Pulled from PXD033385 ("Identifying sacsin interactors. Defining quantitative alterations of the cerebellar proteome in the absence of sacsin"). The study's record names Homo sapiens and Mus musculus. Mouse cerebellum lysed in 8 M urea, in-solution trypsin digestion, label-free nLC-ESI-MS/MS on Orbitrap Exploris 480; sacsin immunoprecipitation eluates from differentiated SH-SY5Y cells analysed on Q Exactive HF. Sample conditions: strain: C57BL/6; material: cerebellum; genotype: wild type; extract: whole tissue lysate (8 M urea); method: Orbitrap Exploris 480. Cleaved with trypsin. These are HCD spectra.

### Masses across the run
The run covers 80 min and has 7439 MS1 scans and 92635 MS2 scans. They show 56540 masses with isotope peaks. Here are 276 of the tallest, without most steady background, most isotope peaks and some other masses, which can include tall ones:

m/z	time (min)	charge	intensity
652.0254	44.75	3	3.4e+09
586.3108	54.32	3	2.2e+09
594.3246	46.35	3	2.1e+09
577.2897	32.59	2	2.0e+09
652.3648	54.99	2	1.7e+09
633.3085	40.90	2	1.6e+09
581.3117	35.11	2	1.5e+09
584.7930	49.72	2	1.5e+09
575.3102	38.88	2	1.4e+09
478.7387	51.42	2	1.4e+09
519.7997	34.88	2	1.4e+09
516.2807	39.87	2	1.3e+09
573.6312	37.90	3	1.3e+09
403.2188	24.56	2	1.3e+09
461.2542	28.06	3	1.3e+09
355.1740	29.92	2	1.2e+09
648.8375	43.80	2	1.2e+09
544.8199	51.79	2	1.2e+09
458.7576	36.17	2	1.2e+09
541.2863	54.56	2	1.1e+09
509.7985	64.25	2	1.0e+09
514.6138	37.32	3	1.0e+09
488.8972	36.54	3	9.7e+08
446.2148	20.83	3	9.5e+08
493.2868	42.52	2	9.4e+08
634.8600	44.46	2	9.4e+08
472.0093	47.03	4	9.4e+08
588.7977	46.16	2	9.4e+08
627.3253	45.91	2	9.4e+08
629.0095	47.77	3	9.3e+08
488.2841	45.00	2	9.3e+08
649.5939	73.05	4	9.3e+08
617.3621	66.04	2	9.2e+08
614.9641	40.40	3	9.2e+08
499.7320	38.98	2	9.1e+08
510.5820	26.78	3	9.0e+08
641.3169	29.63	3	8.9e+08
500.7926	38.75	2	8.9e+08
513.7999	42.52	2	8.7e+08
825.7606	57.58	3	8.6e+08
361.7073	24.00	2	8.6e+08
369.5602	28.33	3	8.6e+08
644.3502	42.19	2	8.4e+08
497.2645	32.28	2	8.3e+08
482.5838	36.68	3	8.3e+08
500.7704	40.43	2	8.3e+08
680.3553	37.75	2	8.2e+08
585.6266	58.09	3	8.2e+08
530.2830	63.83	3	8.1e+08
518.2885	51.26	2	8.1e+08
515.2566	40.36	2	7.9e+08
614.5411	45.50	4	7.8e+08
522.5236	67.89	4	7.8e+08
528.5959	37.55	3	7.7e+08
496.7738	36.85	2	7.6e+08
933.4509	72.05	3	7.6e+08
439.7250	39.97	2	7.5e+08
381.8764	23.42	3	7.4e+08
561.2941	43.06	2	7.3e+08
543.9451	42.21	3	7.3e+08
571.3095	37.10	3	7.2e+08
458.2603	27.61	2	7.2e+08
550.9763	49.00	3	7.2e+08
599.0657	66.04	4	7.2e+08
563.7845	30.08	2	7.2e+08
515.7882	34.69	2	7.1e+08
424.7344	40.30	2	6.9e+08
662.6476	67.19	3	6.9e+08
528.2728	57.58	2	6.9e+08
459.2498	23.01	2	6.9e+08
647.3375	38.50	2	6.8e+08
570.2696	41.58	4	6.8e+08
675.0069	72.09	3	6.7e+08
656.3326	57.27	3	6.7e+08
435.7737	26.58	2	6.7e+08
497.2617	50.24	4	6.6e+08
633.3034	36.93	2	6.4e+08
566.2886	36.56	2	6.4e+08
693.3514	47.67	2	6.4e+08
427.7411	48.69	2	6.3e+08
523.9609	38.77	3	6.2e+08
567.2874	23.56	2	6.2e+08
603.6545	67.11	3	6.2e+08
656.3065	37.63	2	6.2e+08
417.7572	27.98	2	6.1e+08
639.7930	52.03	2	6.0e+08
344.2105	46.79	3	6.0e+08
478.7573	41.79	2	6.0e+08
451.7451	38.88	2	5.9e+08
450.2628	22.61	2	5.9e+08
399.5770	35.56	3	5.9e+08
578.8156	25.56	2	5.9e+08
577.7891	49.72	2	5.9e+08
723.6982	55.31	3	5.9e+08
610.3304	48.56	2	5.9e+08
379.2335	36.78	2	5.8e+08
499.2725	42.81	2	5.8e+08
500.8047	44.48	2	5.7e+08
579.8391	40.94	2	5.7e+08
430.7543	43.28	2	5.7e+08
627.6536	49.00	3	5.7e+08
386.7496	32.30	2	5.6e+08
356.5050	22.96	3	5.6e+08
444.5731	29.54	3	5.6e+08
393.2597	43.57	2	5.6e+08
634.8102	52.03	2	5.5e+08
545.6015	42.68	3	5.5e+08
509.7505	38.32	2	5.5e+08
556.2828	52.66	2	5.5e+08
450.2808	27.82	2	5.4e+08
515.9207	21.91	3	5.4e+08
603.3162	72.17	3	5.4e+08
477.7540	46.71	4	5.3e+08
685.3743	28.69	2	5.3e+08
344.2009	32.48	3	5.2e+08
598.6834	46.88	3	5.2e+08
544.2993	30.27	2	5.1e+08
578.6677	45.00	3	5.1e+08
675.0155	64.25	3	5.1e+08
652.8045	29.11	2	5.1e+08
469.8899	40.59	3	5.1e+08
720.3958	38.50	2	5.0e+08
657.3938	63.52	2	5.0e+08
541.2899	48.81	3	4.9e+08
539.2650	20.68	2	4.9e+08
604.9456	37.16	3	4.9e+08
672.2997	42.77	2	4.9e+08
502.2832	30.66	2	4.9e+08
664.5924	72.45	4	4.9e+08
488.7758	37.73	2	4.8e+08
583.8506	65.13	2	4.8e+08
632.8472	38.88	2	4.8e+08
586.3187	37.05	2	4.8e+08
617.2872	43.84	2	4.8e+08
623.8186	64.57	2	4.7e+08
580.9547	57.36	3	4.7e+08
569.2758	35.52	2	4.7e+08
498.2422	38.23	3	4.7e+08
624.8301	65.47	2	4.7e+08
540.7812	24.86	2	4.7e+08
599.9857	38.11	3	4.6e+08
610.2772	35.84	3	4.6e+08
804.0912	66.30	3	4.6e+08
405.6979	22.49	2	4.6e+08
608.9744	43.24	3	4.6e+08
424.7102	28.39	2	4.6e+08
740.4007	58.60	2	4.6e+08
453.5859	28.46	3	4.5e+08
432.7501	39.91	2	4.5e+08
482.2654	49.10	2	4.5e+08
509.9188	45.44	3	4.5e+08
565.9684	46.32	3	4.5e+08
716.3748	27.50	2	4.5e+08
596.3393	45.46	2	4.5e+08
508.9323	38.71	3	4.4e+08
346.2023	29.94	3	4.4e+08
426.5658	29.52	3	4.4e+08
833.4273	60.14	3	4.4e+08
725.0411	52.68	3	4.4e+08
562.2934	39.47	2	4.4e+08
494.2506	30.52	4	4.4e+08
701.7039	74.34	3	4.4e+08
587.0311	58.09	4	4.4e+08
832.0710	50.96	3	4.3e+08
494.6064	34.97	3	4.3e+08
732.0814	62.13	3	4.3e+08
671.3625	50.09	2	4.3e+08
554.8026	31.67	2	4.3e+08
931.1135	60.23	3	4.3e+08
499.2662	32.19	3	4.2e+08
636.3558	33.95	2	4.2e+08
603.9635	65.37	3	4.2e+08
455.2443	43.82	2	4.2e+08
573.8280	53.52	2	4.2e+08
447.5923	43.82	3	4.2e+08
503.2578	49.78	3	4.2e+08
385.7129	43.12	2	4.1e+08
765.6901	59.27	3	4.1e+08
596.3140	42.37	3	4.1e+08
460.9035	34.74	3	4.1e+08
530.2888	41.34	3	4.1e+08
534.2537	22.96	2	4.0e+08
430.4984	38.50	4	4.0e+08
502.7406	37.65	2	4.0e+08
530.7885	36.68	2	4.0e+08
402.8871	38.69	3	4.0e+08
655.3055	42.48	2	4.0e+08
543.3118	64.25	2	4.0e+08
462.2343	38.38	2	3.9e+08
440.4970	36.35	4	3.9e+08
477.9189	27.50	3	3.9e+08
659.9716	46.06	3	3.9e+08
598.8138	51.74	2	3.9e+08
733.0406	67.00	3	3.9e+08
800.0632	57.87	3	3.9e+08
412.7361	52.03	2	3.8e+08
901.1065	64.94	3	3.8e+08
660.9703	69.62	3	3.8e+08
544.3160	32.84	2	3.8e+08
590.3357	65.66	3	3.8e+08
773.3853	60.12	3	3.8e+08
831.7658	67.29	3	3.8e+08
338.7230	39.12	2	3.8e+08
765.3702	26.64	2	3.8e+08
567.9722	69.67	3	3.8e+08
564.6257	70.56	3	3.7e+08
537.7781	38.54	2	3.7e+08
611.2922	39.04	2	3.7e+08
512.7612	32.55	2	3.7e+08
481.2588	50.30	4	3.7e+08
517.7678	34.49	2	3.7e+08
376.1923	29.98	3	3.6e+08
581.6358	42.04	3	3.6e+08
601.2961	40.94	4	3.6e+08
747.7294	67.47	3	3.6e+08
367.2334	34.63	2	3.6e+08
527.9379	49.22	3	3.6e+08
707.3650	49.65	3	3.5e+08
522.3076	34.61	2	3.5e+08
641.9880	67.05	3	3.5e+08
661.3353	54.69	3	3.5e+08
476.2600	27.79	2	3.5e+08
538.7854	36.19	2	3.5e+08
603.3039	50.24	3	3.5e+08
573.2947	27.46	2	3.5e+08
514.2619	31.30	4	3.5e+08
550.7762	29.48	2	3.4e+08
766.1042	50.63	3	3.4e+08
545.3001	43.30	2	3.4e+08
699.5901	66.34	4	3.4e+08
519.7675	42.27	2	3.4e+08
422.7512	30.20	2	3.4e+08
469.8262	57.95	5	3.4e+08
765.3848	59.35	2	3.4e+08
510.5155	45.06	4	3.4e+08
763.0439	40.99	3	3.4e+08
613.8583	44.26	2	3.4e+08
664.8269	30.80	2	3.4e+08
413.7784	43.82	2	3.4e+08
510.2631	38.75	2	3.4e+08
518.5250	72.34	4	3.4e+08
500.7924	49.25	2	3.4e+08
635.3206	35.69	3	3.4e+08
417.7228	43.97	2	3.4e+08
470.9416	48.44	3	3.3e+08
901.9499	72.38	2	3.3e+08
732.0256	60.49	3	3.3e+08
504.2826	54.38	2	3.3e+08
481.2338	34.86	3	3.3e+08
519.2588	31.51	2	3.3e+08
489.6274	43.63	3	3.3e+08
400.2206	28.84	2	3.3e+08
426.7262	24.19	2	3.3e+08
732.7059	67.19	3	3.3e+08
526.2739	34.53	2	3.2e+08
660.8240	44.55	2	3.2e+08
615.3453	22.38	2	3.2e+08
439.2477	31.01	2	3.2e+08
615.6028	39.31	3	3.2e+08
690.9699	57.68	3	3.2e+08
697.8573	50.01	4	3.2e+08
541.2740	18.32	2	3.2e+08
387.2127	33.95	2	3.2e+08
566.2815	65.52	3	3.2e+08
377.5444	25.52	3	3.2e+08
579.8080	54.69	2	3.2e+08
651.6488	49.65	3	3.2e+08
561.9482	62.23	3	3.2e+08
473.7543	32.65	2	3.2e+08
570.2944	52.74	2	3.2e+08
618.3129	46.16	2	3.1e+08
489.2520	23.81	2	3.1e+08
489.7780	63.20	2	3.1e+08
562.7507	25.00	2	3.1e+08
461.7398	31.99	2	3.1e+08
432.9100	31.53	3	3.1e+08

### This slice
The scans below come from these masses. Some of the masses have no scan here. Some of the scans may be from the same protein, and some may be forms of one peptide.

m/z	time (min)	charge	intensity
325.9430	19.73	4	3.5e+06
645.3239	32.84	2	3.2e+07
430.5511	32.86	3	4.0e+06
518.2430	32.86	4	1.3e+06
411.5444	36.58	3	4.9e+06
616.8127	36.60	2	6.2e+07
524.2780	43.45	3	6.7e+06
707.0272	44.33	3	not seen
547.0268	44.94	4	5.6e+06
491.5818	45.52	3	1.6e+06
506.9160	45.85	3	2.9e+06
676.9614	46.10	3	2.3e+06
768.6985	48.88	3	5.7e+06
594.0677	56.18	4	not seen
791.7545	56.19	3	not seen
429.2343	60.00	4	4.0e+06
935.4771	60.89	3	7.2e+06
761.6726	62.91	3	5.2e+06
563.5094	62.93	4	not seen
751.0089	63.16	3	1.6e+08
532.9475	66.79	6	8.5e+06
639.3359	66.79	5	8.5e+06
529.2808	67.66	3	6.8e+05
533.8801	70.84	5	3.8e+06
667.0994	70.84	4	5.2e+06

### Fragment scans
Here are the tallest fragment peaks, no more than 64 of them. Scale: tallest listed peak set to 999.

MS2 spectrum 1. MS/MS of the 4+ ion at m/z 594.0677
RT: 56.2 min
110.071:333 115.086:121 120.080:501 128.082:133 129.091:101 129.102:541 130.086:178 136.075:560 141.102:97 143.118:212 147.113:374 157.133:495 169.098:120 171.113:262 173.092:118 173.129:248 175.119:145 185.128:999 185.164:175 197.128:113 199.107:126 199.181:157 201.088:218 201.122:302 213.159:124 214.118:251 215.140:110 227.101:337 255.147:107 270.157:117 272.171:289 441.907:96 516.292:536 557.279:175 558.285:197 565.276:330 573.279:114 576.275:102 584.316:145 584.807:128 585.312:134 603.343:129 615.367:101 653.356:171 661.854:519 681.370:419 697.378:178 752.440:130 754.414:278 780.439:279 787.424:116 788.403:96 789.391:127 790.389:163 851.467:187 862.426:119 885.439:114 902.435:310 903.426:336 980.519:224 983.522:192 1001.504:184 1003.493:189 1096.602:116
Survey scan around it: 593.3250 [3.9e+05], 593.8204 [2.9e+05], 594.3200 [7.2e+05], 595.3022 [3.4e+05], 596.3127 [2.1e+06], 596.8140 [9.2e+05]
Proposed peptides:
#1 FRLTYVAEAPELTQGLSNVHK, 99%
Source protein: Nitric oxide synthase 1 (Nos1, Q9Z0J4)
Labelled peaks: 110.071 (imm(H)), 120.080 (imm(F)), 129.102 (y1-H2O), 130.086 (y1-NH3), 136.075 (imm(Y)), 147.113 (y1), 584.316 (y5), 661.854 (y12++), 681.370 (b5), 697.378 (y13++), 752.440 (a6), 754.414 (y7), 780.439 (b6), 788.403 (y15-H2O++), 851.467 (b7), 980.519 (b8), 983.522 (y9), 1096.602 (y10)

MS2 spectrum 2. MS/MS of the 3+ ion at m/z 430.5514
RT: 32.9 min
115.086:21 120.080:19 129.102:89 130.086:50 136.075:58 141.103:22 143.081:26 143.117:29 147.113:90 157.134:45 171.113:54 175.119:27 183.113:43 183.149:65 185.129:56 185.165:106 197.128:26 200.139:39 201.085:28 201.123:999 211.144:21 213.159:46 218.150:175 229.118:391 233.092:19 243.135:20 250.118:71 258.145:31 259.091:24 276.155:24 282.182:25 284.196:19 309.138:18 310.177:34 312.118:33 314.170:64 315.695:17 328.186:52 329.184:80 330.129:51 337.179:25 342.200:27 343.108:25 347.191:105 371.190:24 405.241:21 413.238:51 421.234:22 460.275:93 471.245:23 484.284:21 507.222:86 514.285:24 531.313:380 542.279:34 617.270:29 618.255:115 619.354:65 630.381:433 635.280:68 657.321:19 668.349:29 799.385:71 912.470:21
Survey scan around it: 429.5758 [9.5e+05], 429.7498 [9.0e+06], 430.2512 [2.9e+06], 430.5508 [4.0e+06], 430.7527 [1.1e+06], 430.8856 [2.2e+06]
Proposed peptides:
#1 LVEEAIQC(+57.02)AEK, 99%
Source protein: Enoyl-CoA hydratase, mitochondrial (Echs1, Q8BH95)
Labelled peaks: 129.102 (y1-H2O), 130.086 (y1-NH3), 147.113 (y1), 185.165 (a2), 213.159 (b2), 258.145 (y2-H2O), 276.155 (y2), 309.138 (y5-H2O++), 329.184 (y3-H2O), 342.200 (b3), 347.191 (y3), 471.245 (b4), 507.222 (y4), 514.285 (a5), 542.279 (b5), 617.270 (y5-H2O), 618.255 (y5-NH3), 635.280 (y5)
Likely also present: DLVAIEAK (2+, m/z 429.75): 218.150 (y2), 229.118 (b2), 328.186 (b3), 460.275 (y4), 531.313 (y5), 630.381 (y6)

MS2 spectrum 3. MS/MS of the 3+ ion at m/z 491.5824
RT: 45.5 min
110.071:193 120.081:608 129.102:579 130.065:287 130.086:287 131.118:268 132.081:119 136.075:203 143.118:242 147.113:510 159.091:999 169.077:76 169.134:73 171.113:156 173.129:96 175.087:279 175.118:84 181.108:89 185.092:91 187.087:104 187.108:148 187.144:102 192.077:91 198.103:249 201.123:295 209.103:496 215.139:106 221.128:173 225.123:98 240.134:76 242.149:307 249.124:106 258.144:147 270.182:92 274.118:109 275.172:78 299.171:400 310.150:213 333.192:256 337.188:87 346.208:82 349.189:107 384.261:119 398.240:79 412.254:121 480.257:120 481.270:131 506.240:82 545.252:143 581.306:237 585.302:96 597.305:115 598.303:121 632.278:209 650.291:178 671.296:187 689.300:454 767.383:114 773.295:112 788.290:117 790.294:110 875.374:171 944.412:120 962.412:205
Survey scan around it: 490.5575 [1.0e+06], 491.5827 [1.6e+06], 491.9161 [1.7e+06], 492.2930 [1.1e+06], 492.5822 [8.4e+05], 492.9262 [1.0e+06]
Proposed peptides:
#1 LQGIVSWGS(-18.01)GC(+57.02)AQK, 60%
#2 other, 40%
Source protein: Serine protease 1 (PRSS1, P00760, Bos taurus), a common contaminant, if the peptide is right
Labelled peaks: 129.102 (y1-H2O), 130.086 (y1-NH3), 147.113 (y1), 159.091 (imm(W)), 225.123 (b2-NH3), 242.149 (b2), 258.144 (y2-NH3), 270.182 (int. GIV), 275.172 (y2), 299.171 (b3), 346.208 (y3), 384.261 (a4), 398.240 (int. QGIV), 412.254 (b4), 506.240 (y4), 632.278 (y6), 671.296 (y7-H2O), 689.300 (y7), 875.374 (y8), 944.412 (y9-H2O), 962.412 (y9)

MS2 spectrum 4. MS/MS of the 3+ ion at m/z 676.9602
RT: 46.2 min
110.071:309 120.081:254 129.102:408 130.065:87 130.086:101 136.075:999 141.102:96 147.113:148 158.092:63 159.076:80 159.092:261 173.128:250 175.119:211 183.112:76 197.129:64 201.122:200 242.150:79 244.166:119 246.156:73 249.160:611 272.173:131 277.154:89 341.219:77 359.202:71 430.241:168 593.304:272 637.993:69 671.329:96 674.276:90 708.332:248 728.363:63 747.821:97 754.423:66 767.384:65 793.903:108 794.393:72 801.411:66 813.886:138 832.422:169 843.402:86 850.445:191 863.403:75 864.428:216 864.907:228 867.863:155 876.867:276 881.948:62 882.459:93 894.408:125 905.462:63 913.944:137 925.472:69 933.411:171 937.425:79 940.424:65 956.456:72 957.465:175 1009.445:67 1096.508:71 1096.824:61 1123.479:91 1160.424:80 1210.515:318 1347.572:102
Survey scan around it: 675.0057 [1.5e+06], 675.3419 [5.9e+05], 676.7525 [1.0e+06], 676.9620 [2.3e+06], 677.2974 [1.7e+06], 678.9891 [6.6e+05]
Proposed peptides:
#1 YIEEFHSNDWDYASPR, 99%
Source protein: Microtubule cross-linking factor 1 (Mtcl1, Q3UHU5)
Labelled peaks: 110.071 (imm(H)), 120.081 (imm(F)), 136.075 (imm(Y)), 158.092 (y1-NH3), 159.076 (int. AS), 159.092 (imm(W)), 175.119 (y1), 249.160 (a2), 272.173 (y2), 277.154 (b2), 359.202 (y3), 430.241 (y4), 593.304 (y5), 708.332 (y6), 747.821 (y12++), 867.863 (y14-H2O++), 876.867 (y14++), 894.408 (y7), 933.411 (y15++), 1009.445 (y8), 1123.479 (y9), 1210.515 (y10), 1347.572 (y11)

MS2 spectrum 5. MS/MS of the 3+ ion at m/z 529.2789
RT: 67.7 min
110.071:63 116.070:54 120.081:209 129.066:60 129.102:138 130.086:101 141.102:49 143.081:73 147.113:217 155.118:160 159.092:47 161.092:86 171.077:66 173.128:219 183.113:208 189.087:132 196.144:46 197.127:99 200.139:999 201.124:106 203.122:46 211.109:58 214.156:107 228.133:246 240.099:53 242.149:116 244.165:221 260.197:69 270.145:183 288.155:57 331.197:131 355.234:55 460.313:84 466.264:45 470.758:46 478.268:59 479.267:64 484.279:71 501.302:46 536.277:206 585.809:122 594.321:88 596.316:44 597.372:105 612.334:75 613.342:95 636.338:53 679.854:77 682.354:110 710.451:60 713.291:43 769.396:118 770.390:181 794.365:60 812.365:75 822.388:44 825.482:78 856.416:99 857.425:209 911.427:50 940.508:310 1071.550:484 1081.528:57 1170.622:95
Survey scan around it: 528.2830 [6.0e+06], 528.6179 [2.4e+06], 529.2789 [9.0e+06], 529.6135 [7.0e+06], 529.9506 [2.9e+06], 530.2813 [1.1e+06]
Proposed peptides:
#1 NLSTVMDDIHTVLK, 99%
Source protein: Cell division cycle and apoptosis regulator protein 1 (Ccar1, Q8CH18)
Labelled peaks: 110.071 (imm(H)), 129.102 (y1-H2O), 130.086 (y1-NH3), 147.113 (y1), 161.092 (int. ST-CO), 171.077 (int. ST-H2O), 173.128 (int. LS-CO), 183.113 (int. LS-H2O), 189.087 (int. ST), 200.139 (a2), 201.124 (int. LS), 211.109 (b2-NH3), 228.133 (b2), 260.197 (y2), 270.145 (int. STV-H2O), 288.155 (int. STV), 460.313 (y4), 470.758 (y8++), 536.277 (y9++), 585.809 (y10++), 597.372 (y5), 636.338 (y11++), 679.854 (y12++), 710.451 (y6), 825.482 (y7), 940.508 (y8), 1071.550 (y9), 1170.622 (y10)

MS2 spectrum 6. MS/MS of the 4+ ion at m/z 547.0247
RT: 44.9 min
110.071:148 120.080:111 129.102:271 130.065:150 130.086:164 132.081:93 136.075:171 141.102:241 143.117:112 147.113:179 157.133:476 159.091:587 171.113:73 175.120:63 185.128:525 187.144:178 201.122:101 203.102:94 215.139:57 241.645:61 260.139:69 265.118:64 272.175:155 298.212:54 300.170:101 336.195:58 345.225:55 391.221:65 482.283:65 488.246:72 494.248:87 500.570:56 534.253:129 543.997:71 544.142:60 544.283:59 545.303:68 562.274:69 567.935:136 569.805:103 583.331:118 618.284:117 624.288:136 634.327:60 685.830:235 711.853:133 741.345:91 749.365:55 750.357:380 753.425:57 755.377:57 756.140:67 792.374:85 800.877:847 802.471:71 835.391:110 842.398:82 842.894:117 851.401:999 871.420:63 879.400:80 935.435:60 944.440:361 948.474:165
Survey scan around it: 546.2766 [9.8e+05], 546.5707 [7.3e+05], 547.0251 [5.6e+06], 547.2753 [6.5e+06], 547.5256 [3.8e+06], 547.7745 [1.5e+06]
Proposed peptides:
#1 IAIWTTECENRDAVTHIGR, 99%
Source protein: Eukaryotic translation initiation factor 4E (Eif4e, P63073)
Labelled peaks: 110.071 (imm(H)), 143.117 (int. AV-CO), 157.133 (a2), 159.091 (imm(W)), 171.113 (int. AV), 175.120 (y1), 185.128 (b2), 201.122 (int. VT), 203.102 (int. TT), 241.645 (y4++), 272.175 (int. IW-CO), 298.212 (b3), 300.170 (int. IW), 345.225 (y3), 482.283 (y4), 500.570 (y13+++), 534.253 (y14+++), 567.935 (y15+++), 569.805 (y10++), 583.331 (y5), 634.327 (y11++), 685.830 (y12++), 741.345 (y13-H2O++), 750.357 (y13++), 800.877 (y14++), 842.398 (y15-H2O++), 842.894 (y15-NH3++), 851.401 (y15++), 935.435 (y16-H2O++), 944.440 (y16++)

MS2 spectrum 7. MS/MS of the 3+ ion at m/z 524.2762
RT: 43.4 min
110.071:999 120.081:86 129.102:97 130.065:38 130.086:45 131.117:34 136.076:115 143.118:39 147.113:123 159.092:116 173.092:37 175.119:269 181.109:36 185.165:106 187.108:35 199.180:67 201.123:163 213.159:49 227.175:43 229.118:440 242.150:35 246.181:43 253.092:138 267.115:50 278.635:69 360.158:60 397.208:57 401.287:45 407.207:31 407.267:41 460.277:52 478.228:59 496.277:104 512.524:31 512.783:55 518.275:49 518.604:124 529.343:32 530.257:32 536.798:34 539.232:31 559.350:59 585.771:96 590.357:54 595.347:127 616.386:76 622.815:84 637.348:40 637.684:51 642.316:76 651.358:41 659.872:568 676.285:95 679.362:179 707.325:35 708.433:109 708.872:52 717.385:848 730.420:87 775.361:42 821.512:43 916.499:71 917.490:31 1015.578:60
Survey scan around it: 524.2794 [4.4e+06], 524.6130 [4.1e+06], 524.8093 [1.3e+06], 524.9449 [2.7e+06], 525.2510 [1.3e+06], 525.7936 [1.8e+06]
Proposed peptides:
#1 HDFRVWNSQLIR, 99%
Source protein: Nitric oxide synthase 1 (Nos1, Q9Z0J4)
Labelled peaks: 110.071 (imm(H)), 120.081 (imm(F)), 159.092 (imm(W)), 175.119 (y1), 199.180 (int. LI-CO), 227.175 (int. LI), 242.150 (int. QL), 253.092 (b2), 278.635 (b4++), 401.287 (y3), 478.228 (b7++), 518.275 (precursor-H2O+++), 518.604 (precursor-NH3+++), 529.343 (y4), 539.232 (b4-NH3), 585.771 (b9++), 642.316 (b10++), 651.358 (y10-NH3++), 659.872 (y10++), 708.872 (y11-NH3++), 717.385 (y11++), 730.420 (y6), 916.499 (y7), 1015.578 (y8)

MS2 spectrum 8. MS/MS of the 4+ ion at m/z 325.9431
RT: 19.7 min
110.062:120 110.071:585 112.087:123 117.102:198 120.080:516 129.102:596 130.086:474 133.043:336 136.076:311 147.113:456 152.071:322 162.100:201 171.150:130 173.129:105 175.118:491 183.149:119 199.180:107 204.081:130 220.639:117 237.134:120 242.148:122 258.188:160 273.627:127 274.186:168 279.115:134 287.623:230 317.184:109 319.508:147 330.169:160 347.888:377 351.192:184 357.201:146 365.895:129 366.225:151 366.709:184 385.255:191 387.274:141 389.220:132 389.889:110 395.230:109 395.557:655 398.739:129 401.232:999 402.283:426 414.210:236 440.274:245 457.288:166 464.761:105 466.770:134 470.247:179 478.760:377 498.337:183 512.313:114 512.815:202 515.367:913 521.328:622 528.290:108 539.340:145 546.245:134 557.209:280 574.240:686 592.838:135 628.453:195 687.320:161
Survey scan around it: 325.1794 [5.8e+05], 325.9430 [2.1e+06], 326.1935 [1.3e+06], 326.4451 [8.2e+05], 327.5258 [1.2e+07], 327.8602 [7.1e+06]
Proposed peptides:
#1 VC(+57.02)ARGEIIRVK, 99%
Source protein: Inorganic pyrophosphatase (Ppa1, Q9D819)
Labelled peaks: 112.087 (imm(R-NH3)), 129.102 (y1-H2O), 130.086 (y1-NH3), 133.043 (imm(C(cam))), 147.113 (y1), 258.188 (y4++), 347.888 (y9+++), 385.255 (y3-NH3), 401.232 (y10+++), 402.283 (y3), 414.210 (int. ARGE), 498.337 (y4-NH3), 512.815 (y9-NH3++), 515.367 (y4), 521.328 (y9++), 528.290 (b9++), 592.838 (y10-NH3++), 628.453 (y5)

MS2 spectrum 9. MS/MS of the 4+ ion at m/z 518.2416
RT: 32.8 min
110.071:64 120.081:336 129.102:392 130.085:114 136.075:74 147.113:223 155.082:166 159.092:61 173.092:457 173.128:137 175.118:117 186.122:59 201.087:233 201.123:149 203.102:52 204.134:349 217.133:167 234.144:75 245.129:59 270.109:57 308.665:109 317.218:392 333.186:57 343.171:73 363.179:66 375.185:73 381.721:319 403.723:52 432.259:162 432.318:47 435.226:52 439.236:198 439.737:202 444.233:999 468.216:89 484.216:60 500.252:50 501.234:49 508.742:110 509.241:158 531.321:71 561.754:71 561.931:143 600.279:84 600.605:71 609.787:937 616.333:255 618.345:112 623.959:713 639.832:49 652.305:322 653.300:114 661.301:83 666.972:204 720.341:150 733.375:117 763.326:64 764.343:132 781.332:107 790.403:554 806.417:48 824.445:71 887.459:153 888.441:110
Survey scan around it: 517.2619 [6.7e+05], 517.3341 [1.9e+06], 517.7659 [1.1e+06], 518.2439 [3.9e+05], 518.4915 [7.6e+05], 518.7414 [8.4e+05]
Proposed peptides:
#1 AEADRPPDPWADRTEMGR, 99%
Source protein: Microtubule cross-linking factor 1 (Mtcl1, Q3UHU5)
Labelled peaks: 159.092 (imm(W)), 173.092 (a2), 175.118 (y1), 201.087 (b2), 343.171 (int. ADR), 363.179 (y3), 375.185 (y6++), 468.216 (y8++), 561.931 (y14+++), 600.279 (y15+++), 609.787 (y10++), 623.959 (y16+++), 661.301 (b12++), 666.972 (y17+++), 720.341 (b7-NH3), 764.343 (y13++)

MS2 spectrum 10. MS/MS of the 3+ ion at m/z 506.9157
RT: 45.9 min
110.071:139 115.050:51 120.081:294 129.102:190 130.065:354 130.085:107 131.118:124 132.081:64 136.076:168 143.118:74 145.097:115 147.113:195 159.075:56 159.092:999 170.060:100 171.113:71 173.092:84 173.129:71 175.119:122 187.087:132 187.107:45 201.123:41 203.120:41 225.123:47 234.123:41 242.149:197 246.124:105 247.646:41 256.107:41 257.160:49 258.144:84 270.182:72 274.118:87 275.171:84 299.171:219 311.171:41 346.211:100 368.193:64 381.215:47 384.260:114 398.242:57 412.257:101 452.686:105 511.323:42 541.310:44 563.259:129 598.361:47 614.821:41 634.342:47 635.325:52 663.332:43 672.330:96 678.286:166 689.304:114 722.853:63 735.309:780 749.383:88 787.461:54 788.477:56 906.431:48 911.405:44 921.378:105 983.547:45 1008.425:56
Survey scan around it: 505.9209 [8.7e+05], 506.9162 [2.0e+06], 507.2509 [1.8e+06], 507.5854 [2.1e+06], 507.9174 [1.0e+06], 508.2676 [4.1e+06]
Proposed peptides:
#1 LQGIVSWGS(+27.99)GC(+57.02)AQK, 90%
Source protein: Serine protease 1 (PRSS1, P00760, Bos taurus), a common contaminant
Labelled peaks: 129.102 (y1-H2O), 130.085 (y1-NH3), 143.118 (int. GI-CO), 147.113 (y1), 159.092 (imm(W)), 171.113 (int. GI), 187.107 (int. VS), 225.123 (b2-NH3), 242.149 (b2), 246.124 (int. SW-CO), 256.107 (int. SW-H2O), 257.160 (y2-H2O), 258.144 (y2-NH3), 270.182 (int. GIV), 274.118 (int. SW), 275.171 (y2), 299.171 (b3), 346.211 (y3), 384.260 (a4), 398.242 (int. QGIV), 412.257 (b4), 452.686 (y8-NH3++), 511.323 (b5), 563.259 (y5), 598.361 (b6), 678.286 (y6), 735.309 (y7), 921.378 (y8), 1008.425 (y9)

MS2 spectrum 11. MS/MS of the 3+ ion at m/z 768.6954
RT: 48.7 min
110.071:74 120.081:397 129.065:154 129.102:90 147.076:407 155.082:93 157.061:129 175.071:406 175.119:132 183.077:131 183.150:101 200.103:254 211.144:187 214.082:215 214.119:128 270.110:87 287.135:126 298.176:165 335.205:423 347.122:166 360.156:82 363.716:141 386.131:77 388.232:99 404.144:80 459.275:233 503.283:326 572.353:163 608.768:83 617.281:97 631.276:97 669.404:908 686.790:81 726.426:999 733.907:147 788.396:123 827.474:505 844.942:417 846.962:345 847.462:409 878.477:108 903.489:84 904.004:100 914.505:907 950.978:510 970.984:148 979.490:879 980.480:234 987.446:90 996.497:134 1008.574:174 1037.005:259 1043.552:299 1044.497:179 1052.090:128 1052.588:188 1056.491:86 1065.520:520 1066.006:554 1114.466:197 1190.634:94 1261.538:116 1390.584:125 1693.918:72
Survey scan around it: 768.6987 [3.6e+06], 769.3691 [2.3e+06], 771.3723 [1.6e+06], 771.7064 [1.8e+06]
Proposed peptides:
#1 SSGDGPDLRDNFESTGPLANVR, 99%
Source protein: Nitric oxide synthase 1 (Nos1, Q9Z0J4)
Labelled peaks: 120.081 (imm(F)), 147.076 (a2), 155.082 (int. GP), 157.061 (b2-H2O), 175.071 (b2), 175.119 (y1), 183.150 (int. PL-CO), 211.144 (int. PL), 214.082 (b3-H2O), 214.119 (int. NV), 270.110 (int. DGP), 335.205 (y6++), 347.122 (b4), 363.716 (y7++), 386.131 (b5-H2O), 388.232 (y3), 404.144 (b5), 459.275 (y4), 572.353 (y5), 631.276 (b12++), 669.404 (y6), 686.790 (b13-H2O++), 726.426 (y7), 788.396 (y14++), 827.474 (y8), 844.942 (y15++), 914.505 (y9), 950.978 (y17++), 970.984 (y18-NH3++), 979.490 (y18++), 1037.005 (y19++), 1043.552 (y10), 1056.491 (b21-H2O++), 1065.520 (y20++), 1114.466 (b11), 1190.634 (y11), 1261.538 (b12), 1390.584 (b13)

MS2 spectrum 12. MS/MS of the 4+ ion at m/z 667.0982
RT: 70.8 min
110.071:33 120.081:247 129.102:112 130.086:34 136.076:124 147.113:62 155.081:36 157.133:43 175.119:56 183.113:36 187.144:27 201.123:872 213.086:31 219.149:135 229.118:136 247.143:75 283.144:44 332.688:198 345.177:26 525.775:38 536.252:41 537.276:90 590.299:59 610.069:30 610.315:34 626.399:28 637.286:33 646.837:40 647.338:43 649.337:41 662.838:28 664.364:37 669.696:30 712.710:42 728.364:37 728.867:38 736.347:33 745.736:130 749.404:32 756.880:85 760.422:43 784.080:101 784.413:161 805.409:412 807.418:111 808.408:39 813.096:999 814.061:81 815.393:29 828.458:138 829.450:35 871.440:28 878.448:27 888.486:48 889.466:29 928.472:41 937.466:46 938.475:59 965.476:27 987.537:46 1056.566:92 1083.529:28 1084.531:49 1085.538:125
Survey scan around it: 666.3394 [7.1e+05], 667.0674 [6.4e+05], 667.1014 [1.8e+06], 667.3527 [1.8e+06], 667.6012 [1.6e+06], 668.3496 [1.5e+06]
Proposed peptides:
#1 DISDVERLKPGYLEATVDWFRR, 99%
Source protein: Inorganic pyrophosphatase (Ppa1, Q9D819)
Labelled peaks: 120.081 (imm(F)), 136.076 (imm(Y)), 155.081 (int. PG), 175.119 (y1), 201.123 (a2), 229.118 (b2), 332.688 (y4++), 525.775 (y8++), 537.276 (y13+++), 590.299 (y9++), 610.069 (y20++++), 610.315 (y20++++ 13C), 646.837 (y10++), 647.338 (y4-NH3), 662.838 (precursor-NH3++++), 664.364 (y4), 669.696 (y16+++), 712.710 (y17+++), 728.364 (y11++), 728.867 (y11++ 13C), 745.736 (y18+++), 756.880 (y12++), 784.080 (y19+++), 784.413 (y19+++ 13C), 805.409 (y13++), 808.408 (b14++), 813.096 (y20+++), 815.393 (b7), 878.448 (y6), 928.472 (b8), 1056.566 (b9), 1085.538 (b19-H2O++)

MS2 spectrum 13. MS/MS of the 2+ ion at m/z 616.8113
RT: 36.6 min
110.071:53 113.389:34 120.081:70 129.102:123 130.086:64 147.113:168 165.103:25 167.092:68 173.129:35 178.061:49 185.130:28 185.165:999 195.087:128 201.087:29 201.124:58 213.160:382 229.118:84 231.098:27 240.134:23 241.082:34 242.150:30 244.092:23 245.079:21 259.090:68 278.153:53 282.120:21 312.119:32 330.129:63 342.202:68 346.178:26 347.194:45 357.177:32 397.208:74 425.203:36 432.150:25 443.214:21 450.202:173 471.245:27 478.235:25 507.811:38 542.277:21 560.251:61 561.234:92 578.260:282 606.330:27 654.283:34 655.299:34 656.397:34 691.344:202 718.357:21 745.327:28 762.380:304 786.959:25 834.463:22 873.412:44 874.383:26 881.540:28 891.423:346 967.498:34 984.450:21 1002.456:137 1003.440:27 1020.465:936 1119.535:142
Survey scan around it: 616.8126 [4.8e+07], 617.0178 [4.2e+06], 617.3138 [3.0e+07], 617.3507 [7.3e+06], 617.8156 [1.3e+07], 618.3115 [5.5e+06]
Relative to scan 2, the neutral mass is about 57.02 Da lighter. The peaks in common include that scan's b2, b3, b4, b5, y1 and y3. Moved by the same mass: scan 2's y4 to 450.202, y5 to 578.260.
Proposed peptides:
#1 LVEEAIQCAEK, 99%
Source protein: Enoyl-CoA hydratase, mitochondrial (Echs1, Q8BH95)
Labelled peaks: 129.102 (y1-H2O), 130.086 (y1-NH3), 147.113 (y1), 185.130 (int. AI), 185.165 (a2), 201.087 (int. EA), 201.124 (int. VE-CO), 213.160 (b2), 229.118 (int. VE), 231.098 (int. EE-CO), 241.082 (int. EE-H2O), 242.150 (int. IQ), 259.090 (int. EE), 312.119 (int. EEA-H2O), 330.129 (int. EEA), 342.202 (b3), 346.178 (y6++), 347.194 (y3), 443.214 (int. EEAI), 450.202 (y4), 471.245 (b4), 542.277 (b5), 560.251 (y5-H2O), 561.234 (y5-NH3), 578.260 (y5), 691.344 (y6), 762.380 (y7), 873.412 (y8-H2O), 891.423 (y8), 1002.456 (y9-H2O), 1003.440 (y9-NH3), 1020.465 (y9), 1119.535 (y10)

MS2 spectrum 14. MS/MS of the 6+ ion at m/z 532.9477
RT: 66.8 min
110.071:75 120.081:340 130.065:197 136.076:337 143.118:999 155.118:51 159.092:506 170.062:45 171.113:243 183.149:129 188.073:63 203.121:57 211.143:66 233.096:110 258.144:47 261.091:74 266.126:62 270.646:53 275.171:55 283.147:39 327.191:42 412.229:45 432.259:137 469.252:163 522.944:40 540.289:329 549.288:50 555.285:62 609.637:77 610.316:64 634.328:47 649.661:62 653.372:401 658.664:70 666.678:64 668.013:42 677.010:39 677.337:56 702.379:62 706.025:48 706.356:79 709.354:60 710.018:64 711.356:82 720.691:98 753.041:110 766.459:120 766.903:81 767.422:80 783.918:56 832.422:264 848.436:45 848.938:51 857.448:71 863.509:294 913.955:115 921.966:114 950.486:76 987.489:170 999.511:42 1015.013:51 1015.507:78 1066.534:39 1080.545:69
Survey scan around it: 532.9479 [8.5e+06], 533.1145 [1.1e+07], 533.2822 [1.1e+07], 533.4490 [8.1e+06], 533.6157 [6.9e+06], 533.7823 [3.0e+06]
Proposed peptides:
#1 AVMEALREEGFPIRPHYFWPLLAGHQK, 90%
Source protein: Leucine-rich PPR motif-containing protein, mitochondrial (Lrpprc, Q6PB66)
Labelled peaks: 110.071 (imm(H)), 120.081 (imm(F)), 136.076 (imm(Y)), 143.118 (a2), 159.092 (imm(W)), 171.113 (b2), 183.149 (int. PI-CO), 211.143 (int. PI), 233.096 (int. ME-CO), 258.144 (y2-NH3), 261.091 (int. ME), 266.126 (int. HQ), 270.646 (y5++), 275.171 (y2), 327.191 (y6++), 412.229 (y3), 432.259 (y8++), 469.252 (y4), 540.289 (y5), 653.372 (y6), 766.459 (y7), 848.938 (b15++), 863.509 (y8)

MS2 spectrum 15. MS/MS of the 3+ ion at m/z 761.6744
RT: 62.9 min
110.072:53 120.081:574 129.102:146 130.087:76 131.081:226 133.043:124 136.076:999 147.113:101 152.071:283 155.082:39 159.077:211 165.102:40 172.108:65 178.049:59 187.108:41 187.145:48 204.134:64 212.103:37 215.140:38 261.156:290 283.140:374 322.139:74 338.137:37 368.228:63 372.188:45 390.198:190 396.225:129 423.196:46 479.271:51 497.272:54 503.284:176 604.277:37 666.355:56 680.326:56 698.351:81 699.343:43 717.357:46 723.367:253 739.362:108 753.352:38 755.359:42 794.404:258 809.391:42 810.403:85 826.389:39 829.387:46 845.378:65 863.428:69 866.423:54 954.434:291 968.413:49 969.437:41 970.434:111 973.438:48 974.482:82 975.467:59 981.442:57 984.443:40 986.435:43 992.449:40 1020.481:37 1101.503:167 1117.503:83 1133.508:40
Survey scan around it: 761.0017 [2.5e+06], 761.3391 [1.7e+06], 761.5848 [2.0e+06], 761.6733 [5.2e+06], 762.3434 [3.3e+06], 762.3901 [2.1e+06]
Proposed peptides:
#1 SAYPGQITSNM(+31.99)FC(+57.02)AGYLEGGK, 85%
#2 other, 15%
Source protein: Serine protease 1 (PRSS1, P00760, Bos taurus), a common contaminant
Labelled peaks: 120.081 (imm(F)), 129.102 (y1-H2O), 130.087 (y1-NH3), 131.081 (y3++), 133.043 (imm(C(cam))), 136.076 (imm(Y)), 147.113 (y1), 155.082 (int. PG), 159.077 (b2), 187.108 (y2-NH3), 187.145 (int. IT-CO), 204.134 (y2), 215.140 (int. IT), 261.156 (y3), 283.140 (int. PGQ), 322.139 (b3), 372.188 (y4-H2O), 390.198 (y4), 396.225 (int. PGQI), 497.272 (int. PGQIT), 503.284 (y5), 604.277 (b6), 699.343 (b7-H2O), 717.357 (b7), 723.367 (y7), 794.404 (y8), 954.434 (y9), 981.442 (y18++), 1101.503 (y10)

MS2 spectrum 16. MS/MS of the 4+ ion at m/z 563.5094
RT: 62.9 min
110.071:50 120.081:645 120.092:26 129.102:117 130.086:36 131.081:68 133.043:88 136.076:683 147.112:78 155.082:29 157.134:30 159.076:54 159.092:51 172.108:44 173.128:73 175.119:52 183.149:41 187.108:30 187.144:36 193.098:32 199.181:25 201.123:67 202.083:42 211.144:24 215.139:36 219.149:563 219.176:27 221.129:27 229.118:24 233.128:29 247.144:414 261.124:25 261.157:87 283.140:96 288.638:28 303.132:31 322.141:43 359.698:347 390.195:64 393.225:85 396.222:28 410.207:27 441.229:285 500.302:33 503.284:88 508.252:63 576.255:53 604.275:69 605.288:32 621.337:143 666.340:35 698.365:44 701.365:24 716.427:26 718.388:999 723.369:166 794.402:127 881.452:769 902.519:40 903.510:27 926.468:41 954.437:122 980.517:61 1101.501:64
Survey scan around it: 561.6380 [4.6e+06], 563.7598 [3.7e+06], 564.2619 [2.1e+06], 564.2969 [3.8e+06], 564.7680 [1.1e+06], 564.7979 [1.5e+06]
Compared with scan 15, the neutral mass is about 31.99 Da lighter. Shared peaks include scan 15's y3, y3++, y4, y5, y7, y8, y9 and y10.
Proposed peptides:
#1 SAYPGQITSNMFC(+57.02)AGYLEGGK, 99%
Source protein: Serine protease 1 (PRSS1, P00760, Bos taurus), a common contaminant
Labelled peaks: 120.081 (imm(F)), 129.102 (y1-H2O), 130.086 (y1-NH3), 131.081 (y3++), 133.043 (imm(C(cam))), 136.076 (imm(Y)), 147.112 (y1), 159.076 (b2), 187.108 (y2-NH3), 261.157 (y3), 283.140 (int. PGQ), 303.132 (int. TSN), 322.141 (b3), 390.195 (y4), 396.222 (int. PGQI), 503.284 (y5), 604.275 (b6), 666.340 (y6), 723.369 (y7), 794.402 (y8), 954.437 (y9), 1101.501 (y10)

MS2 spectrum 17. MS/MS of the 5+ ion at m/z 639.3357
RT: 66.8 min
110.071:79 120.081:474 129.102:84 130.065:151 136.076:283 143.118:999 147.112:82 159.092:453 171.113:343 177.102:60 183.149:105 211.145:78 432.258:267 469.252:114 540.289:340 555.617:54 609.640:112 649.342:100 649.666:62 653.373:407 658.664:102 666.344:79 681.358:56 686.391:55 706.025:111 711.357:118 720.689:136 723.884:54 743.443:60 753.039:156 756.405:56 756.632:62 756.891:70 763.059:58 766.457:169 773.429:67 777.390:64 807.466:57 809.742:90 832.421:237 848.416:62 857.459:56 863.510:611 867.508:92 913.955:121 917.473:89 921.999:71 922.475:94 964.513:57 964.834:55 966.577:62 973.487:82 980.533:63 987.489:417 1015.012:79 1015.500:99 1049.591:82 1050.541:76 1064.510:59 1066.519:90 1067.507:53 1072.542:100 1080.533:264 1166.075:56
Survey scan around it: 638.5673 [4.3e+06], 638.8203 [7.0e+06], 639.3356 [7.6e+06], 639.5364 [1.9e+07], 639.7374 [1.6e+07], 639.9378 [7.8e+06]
The same neutral mass as scan 14, in a different charge state and at about the same time. The peaks in common include scan 14's b2, y4, y5, y6, y7, y8 and y8++.
Proposed peptides:
#1 AVMEALREEGFPIRPHYFWPLLAGHQK, 99%
Source protein: Leucine-rich PPR motif-containing protein, mitochondrial (Lrpprc, Q6PB66)
Labelled peaks: 110.071 (imm(H)), 120.081 (imm(F)), 129.102 (y1-H2O), 136.076 (imm(Y)), 143.118 (a2), 147.112 (y1), 159.092 (imm(W)), 171.113 (b2), 183.149 (int. PI-CO), 211.145 (int. PI), 432.258 (y8++), 469.252 (y4), 540.289 (y5), 653.373 (y6), 666.344 (b17+++), 766.457 (y7), 777.390 (b19+++), 809.742 (b20+++), 863.510 (y8), 917.473 (b16++), 964.513 (y24+++), 980.533 (y16++), 1049.591 (y9), 1072.542 (b18++)

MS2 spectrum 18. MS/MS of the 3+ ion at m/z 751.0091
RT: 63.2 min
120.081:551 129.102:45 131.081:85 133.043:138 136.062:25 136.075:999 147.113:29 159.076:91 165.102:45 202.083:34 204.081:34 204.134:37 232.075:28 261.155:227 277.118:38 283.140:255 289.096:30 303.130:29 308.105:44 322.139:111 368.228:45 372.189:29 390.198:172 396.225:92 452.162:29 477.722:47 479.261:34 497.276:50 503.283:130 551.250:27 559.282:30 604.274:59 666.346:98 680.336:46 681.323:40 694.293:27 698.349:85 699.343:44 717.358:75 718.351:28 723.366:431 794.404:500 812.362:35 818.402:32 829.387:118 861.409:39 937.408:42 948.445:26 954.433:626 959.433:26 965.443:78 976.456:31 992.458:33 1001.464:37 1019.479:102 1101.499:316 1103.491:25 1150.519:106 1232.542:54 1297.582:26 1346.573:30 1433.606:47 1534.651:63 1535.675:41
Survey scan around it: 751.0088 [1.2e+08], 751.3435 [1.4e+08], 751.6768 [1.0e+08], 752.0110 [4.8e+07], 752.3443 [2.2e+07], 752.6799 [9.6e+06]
Same neutral mass as scan 16, at another charge and at about the same time. Recurring here: scan 16's y3++, y4, y5, y6, y7, y8, y9 and y10.
Proposed peptides:
#1 SAYPGQITSNMFC(+57.02)AGYLEGGK, 99%
Source protein: Serine protease 1 (PRSS1, P00760, Bos taurus), a common contaminant
Labelled peaks: 120.081 (imm(F)), 129.102 (y1-H2O), 131.081 (y3++), 133.043 (imm(C(cam))), 136.075 (imm(Y)), 147.113 (y1), 159.076 (b2), 202.083 (int. SN), 204.081 (int. C(+57.02)A-CO), 204.134 (y2), 232.075 (int. C(+57.02)A), 261.155 (y3), 283.140 (int. PGQ), 289.096 (int. C(+57.02)AG), 303.130 (int. TSN), 308.105 (int. FC(+57.02)), 322.139 (b3), 372.189 (y4-H2O), 390.198 (y4), 396.225 (int. PGQI), 452.162 (int. C(+57.02)AGY), 477.722 (y9++), 503.283 (y5), 551.250 (y10++), 604.274 (b6), 666.346 (y6), 699.343 (b7-H2O), 717.358 (b7), 723.366 (y7), 794.404 (y8), 818.402 (b8), 937.408 (y9-NH3), 954.433 (y9), 965.443 (y18++), 1001.464 (b10-H2O), 1019.479 (b10), 1101.499 (y10), 1150.519 (b11), 1232.542 (y11), 1297.582 (b12), 1346.573 (y12), 1433.606 (y13), 1534.651 (y14)

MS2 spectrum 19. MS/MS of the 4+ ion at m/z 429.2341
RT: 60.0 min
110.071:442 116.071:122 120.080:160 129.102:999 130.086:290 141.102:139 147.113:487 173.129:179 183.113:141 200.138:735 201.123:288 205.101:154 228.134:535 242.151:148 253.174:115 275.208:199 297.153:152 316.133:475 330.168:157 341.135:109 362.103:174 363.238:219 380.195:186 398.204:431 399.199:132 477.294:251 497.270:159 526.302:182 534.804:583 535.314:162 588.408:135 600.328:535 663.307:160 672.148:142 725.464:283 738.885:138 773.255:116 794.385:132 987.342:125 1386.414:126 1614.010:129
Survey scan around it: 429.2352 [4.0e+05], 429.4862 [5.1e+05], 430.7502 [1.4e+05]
Compared with scan 5, this peptide measures about 128.09 Da heavier. The peaks in common include that scan's b2 and y1. Shifted by that mass, divided by the ion's charge: scan 5's y4 to 588.408 (y5 here), y5 to 725.464 (y6 here), y8++ to 534.804 (y9++ here), y9++ to 600.328 (y10++ here).
Proposed peptides:
#1 NLSTVMDDIHTVLKK, 99%
Source protein: Cell division cycle and apoptosis regulator protein 1 (Ccar1, Q8CH18)
Labelled peaks: 110.071 (imm(H)), 129.102 (y1-H2O), 130.086 (y1-NH3), 147.113 (y1), 173.129 (int. LS-CO), 183.113 (int. LS-H2O), 200.138 (a2), 201.123 (int. LS), 228.134 (b2), 275.208 (y2), 297.153 (b3-H2O), 362.103 (int. MDD), 363.238 (y6++), 398.204 (b4-H2O), 477.294 (y8++), 497.270 (b5-H2O), 534.804 (y9++), 588.408 (y5), 600.328 (y10++), 725.464 (y6)

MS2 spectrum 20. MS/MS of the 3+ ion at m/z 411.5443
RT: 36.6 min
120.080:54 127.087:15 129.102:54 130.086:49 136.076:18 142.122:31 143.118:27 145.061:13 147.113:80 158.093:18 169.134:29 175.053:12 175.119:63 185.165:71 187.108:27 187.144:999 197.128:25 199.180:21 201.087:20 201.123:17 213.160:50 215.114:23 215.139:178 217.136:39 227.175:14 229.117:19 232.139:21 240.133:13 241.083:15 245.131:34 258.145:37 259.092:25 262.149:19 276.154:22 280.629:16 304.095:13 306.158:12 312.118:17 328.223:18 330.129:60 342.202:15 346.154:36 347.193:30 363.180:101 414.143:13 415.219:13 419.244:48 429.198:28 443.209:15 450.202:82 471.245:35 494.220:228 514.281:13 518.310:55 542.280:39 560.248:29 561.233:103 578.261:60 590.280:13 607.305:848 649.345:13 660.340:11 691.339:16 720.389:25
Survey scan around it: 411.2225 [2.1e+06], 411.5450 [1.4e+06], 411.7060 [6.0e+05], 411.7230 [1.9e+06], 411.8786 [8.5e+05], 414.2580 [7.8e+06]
Same neutral mass as scan 13, in a different charge state and at about the same time. Shared peaks include scan 13's b3, b4, b5, y1, y3, y4, y5 and y6.
Proposed peptides:
#1 LVEEAIQCAEK, 99%
Source protein: Enoyl-CoA hydratase, mitochondrial (Echs1, Q8BH95)
Labelled peaks: 129.102 (y1-H2O), 130.086 (y1-NH3), 147.113 (y1), 185.165 (a2), 213.160 (b2), 258.145 (y2-H2O), 276.154 (y2), 280.629 (y5-H2O++), 342.202 (b3), 347.193 (y3), 450.202 (y4), 471.245 (b4), 542.280 (b5), 560.248 (y5-H2O), 561.233 (y5-NH3), 578.261 (y5), 691.339 (y6)

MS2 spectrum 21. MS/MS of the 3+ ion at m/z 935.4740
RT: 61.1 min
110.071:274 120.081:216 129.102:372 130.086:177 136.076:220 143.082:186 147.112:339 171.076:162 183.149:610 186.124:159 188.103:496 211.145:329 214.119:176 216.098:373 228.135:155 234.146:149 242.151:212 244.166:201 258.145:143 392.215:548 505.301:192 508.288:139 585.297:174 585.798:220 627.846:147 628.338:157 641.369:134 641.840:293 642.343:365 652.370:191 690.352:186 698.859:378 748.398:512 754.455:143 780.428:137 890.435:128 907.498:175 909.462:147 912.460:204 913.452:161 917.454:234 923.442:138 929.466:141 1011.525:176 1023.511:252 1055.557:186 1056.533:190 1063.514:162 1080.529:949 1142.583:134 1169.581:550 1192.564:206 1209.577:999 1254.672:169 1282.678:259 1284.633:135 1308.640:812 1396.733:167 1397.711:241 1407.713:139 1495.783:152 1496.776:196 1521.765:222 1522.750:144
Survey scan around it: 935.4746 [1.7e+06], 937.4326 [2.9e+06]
Proposed peptides:
#1 SGIQVRLGEDNINVVEGNEQFISASK via the M+1 peak, 90%
Source protein: Serine protease 1 (PRSS1, P00760, Bos taurus), a common contaminant
Labelled peaks: 120.081 (imm(F)), 129.102 (y1-H2O), 130.086 (y1-NH3), 147.112 (y1), 186.124 (int. NV-CO), 214.119 (int. NV), 228.135 (int. QV), 234.146 (y2), 242.151 (int. IQ), 258.145 (b3), 392.215 (y4), 505.301 (y5), 585.297 (b11++), 585.798 (b11++ 13C), 641.369 (b6), 641.840 (b12++), 642.343 (b12++ 13C), 652.370 (y6), 690.352 (b13-NH3++), 698.859 (b13++), 748.398 (b14++), 754.455 (b7), 780.428 (y7), 909.462 (y8), 923.442 (y17-H2O++), 929.466 (precursor-NH3+++), 1023.511 (y9), 1055.557 (b10), 1063.514 (y10-NH3), 1080.529 (y10), 1169.581 (b11), 1192.564 (y11-NH3), 1209.577 (y11), 1282.678 (b12), 1308.640 (y12), 1396.733 (b13), 1407.713 (y13), 1495.783 (b14), 1496.776 (b14 13C), 1521.765 (y14)

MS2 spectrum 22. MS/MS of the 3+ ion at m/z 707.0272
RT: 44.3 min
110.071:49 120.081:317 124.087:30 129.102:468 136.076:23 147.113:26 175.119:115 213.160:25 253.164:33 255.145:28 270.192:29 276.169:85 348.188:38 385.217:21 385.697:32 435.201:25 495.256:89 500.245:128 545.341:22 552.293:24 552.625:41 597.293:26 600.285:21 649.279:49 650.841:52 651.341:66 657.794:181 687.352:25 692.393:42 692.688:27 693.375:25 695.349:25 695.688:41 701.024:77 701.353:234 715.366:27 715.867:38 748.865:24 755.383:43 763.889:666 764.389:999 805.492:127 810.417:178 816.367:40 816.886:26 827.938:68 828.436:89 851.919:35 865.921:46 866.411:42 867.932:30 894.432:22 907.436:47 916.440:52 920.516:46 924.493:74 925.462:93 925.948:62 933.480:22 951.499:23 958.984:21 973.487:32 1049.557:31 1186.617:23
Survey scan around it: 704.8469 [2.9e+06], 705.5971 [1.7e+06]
Proposed peptides:
#1 LRDDNRYHEDIFGVTLR, 99%
Source protein: Nitric oxide synthase 1 (Nos1, Q9Z0J4)
Labelled peaks: 110.071 (imm(H)), 120.081 (imm(F)), 136.076 (imm(Y)), 175.119 (y1), 253.164 (b2-NH3), 270.192 (b2), 385.217 (b3), 385.697 (b6++), 500.245 (b4), 545.341 (y5), 600.285 (b9++), 649.279 (b10-NH3++), 657.794 (b10++), 701.024 (precursor-H2O+++), 701.353 (precursor-NH3+++), 805.492 (y7), 810.417 (y13++), 816.367 (b13++), 865.921 (b14++), 867.932 (y14++), 907.436 (b15-H2O++), 916.440 (b15++), 920.516 (y8), 1049.557 (y9), 1186.617 (y10)

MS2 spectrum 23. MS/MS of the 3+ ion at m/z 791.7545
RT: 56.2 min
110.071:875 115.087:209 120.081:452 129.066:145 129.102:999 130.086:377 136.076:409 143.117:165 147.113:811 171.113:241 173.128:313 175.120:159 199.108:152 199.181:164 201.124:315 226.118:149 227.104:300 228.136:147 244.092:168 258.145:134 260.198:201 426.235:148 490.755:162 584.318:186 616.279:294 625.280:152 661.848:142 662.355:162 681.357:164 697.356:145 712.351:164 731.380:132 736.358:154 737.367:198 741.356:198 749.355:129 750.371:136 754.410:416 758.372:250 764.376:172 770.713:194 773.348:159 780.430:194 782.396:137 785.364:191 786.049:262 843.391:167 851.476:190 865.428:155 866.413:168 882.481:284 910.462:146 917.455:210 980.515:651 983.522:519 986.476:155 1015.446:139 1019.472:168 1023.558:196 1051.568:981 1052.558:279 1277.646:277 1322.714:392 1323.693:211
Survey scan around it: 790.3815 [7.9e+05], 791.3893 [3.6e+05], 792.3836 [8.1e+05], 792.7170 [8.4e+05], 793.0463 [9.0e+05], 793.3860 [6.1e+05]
The same neutral mass as scan 1, in a different charge state and at about the same time. The peaks in common include that scan's b6, b7, b8, y1, y5, y7, y9 and y12++.
Proposed peptides:
#1 FRLTYVAEAPELTQGLSNVHK, 99%
Source protein: Nitric oxide synthase 1 (Nos1, Q9Z0J4)
Labelled peaks: 110.071 (imm(H)), 120.081 (imm(F)), 129.102 (y1-H2O), 130.086 (y1-NH3), 136.076 (imm(Y)), 143.117 (int. VA-CO), 147.113 (y1), 171.113 (int. VA), 173.128 (int. LS-CO), 199.108 (int. PE-CO), 201.124 (int. LS), 227.104 (int. PE), 258.145 (int. GLS), 426.235 (b7++), 490.755 (b8++), 584.318 (y5), 661.848 (y12++), 662.355 (y12++ 13C), 754.410 (y7), 780.430 (b6), 851.476 (b7), 882.481 (y8), 980.515 (b8), 983.522 (y9), 1023.558 (a9), 1051.568 (b9), 1277.646 (b11), 1322.714 (y12)

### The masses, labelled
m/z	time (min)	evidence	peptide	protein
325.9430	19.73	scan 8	VC(+57.02)ARGEIIRVK	Ppa1
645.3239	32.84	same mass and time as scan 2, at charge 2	LVEEAIQC(+57.02)AEK	Echs1
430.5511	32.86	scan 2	LVEEAIQC(+57.02)AEK	Echs1
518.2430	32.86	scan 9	AEADRPPDPWADRTEMGR	Mtcl1
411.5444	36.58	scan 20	LVEEAIQCAEK	Echs1
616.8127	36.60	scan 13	LVEEAIQCAEK	Echs1
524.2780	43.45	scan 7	HDFRVWNSQLIR	Nos1
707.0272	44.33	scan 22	LRDDNRYHEDIFGVTLR	Nos1
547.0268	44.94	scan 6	IAIWTTECENRDAVTHIGR	Eif4e
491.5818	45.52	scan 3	LQGIVSWGS(-18.01)GC(+57.02)AQK (uncertain)	PRSS1 of Bos taurus, a contaminant, if the peptide is right
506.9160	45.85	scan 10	LQGIVSWGS(+27.99)GC(+57.02)AQK	PRSS1 of Bos taurus, a contaminant
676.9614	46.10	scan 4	YIEEFHSNDWDYASPR	Mtcl1
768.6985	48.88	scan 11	SSGDGPDLRDNFESTGPLANVR	Nos1
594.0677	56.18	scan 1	FRLTYVAEAPELTQGLSNVHK	Nos1
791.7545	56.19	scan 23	FRLTYVAEAPELTQGLSNVHK	Nos1
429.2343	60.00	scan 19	NLSTVMDDIHTVLKK	Ccar1
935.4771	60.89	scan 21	SGIQVRLGEDNINVVEGNEQFISASK via the M+1 peak	PRSS1 of Bos taurus, a contaminant
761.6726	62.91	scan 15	SAYPGQITSNM(+31.99)FC(+57.02)AGYLEGGK	PRSS1 of Bos taurus, a contaminant
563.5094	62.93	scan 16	SAYPGQITSNMFC(+57.02)AGYLEGGK	PRSS1 of Bos taurus, a contaminant
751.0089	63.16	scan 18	SAYPGQITSNMFC(+57.02)AGYLEGGK	PRSS1 of Bos taurus, a contaminant
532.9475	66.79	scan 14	AVMEALREEGFPIRPHYFWPLLAGHQK	Lrpprc
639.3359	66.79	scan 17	AVMEALREEGFPIRPHYFWPLLAGHQK	Lrpprc
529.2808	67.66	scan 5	NLSTVMDDIHTVLK	Ccar1
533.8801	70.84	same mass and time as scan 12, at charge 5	DISDVERLKPGYLEATVDWFRR	Ppa1
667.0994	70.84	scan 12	DISDVERLKPGYLEATVDWFRR	Ppa1

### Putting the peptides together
- Scans 1, 7, 11, 22 and 23: 4 peptides of Nitric oxide synthase 1 (Nos1, Q9Z0J4). These scans cover residues 470-481, 857-878, 969-989 and 1384-1400 of its 1429 residues.
- Scans 4 and 9: 2 peptides of Microtubule cross-linking factor 1 (Mtcl1, Q3UHU5). These scans cover residues 1413-1446 of its 1945 residues.
- Scans 5 and 19: 2 peptides of Cell division cycle and apoptosis regulator protein 1 (Ccar1, Q8CH18). These scans cover residues 1113-1127 of its 1146 residues.
- Scans 8 and 12: 2 peptides of Inorganic pyrophosphatase (Ppa1, Q9D819). These scans cover residues 129-139 and 171-192 of its 289 residues.
- Scans 10, 15, 16, 18 and 21: 3 peptides of Serine protease 1 (PRSS1, P00760, Bos taurus), a common contaminant. These scans cover residues 67-92, 173-193 and 210-223 of its 246 residues. Scan 3 may belong here too.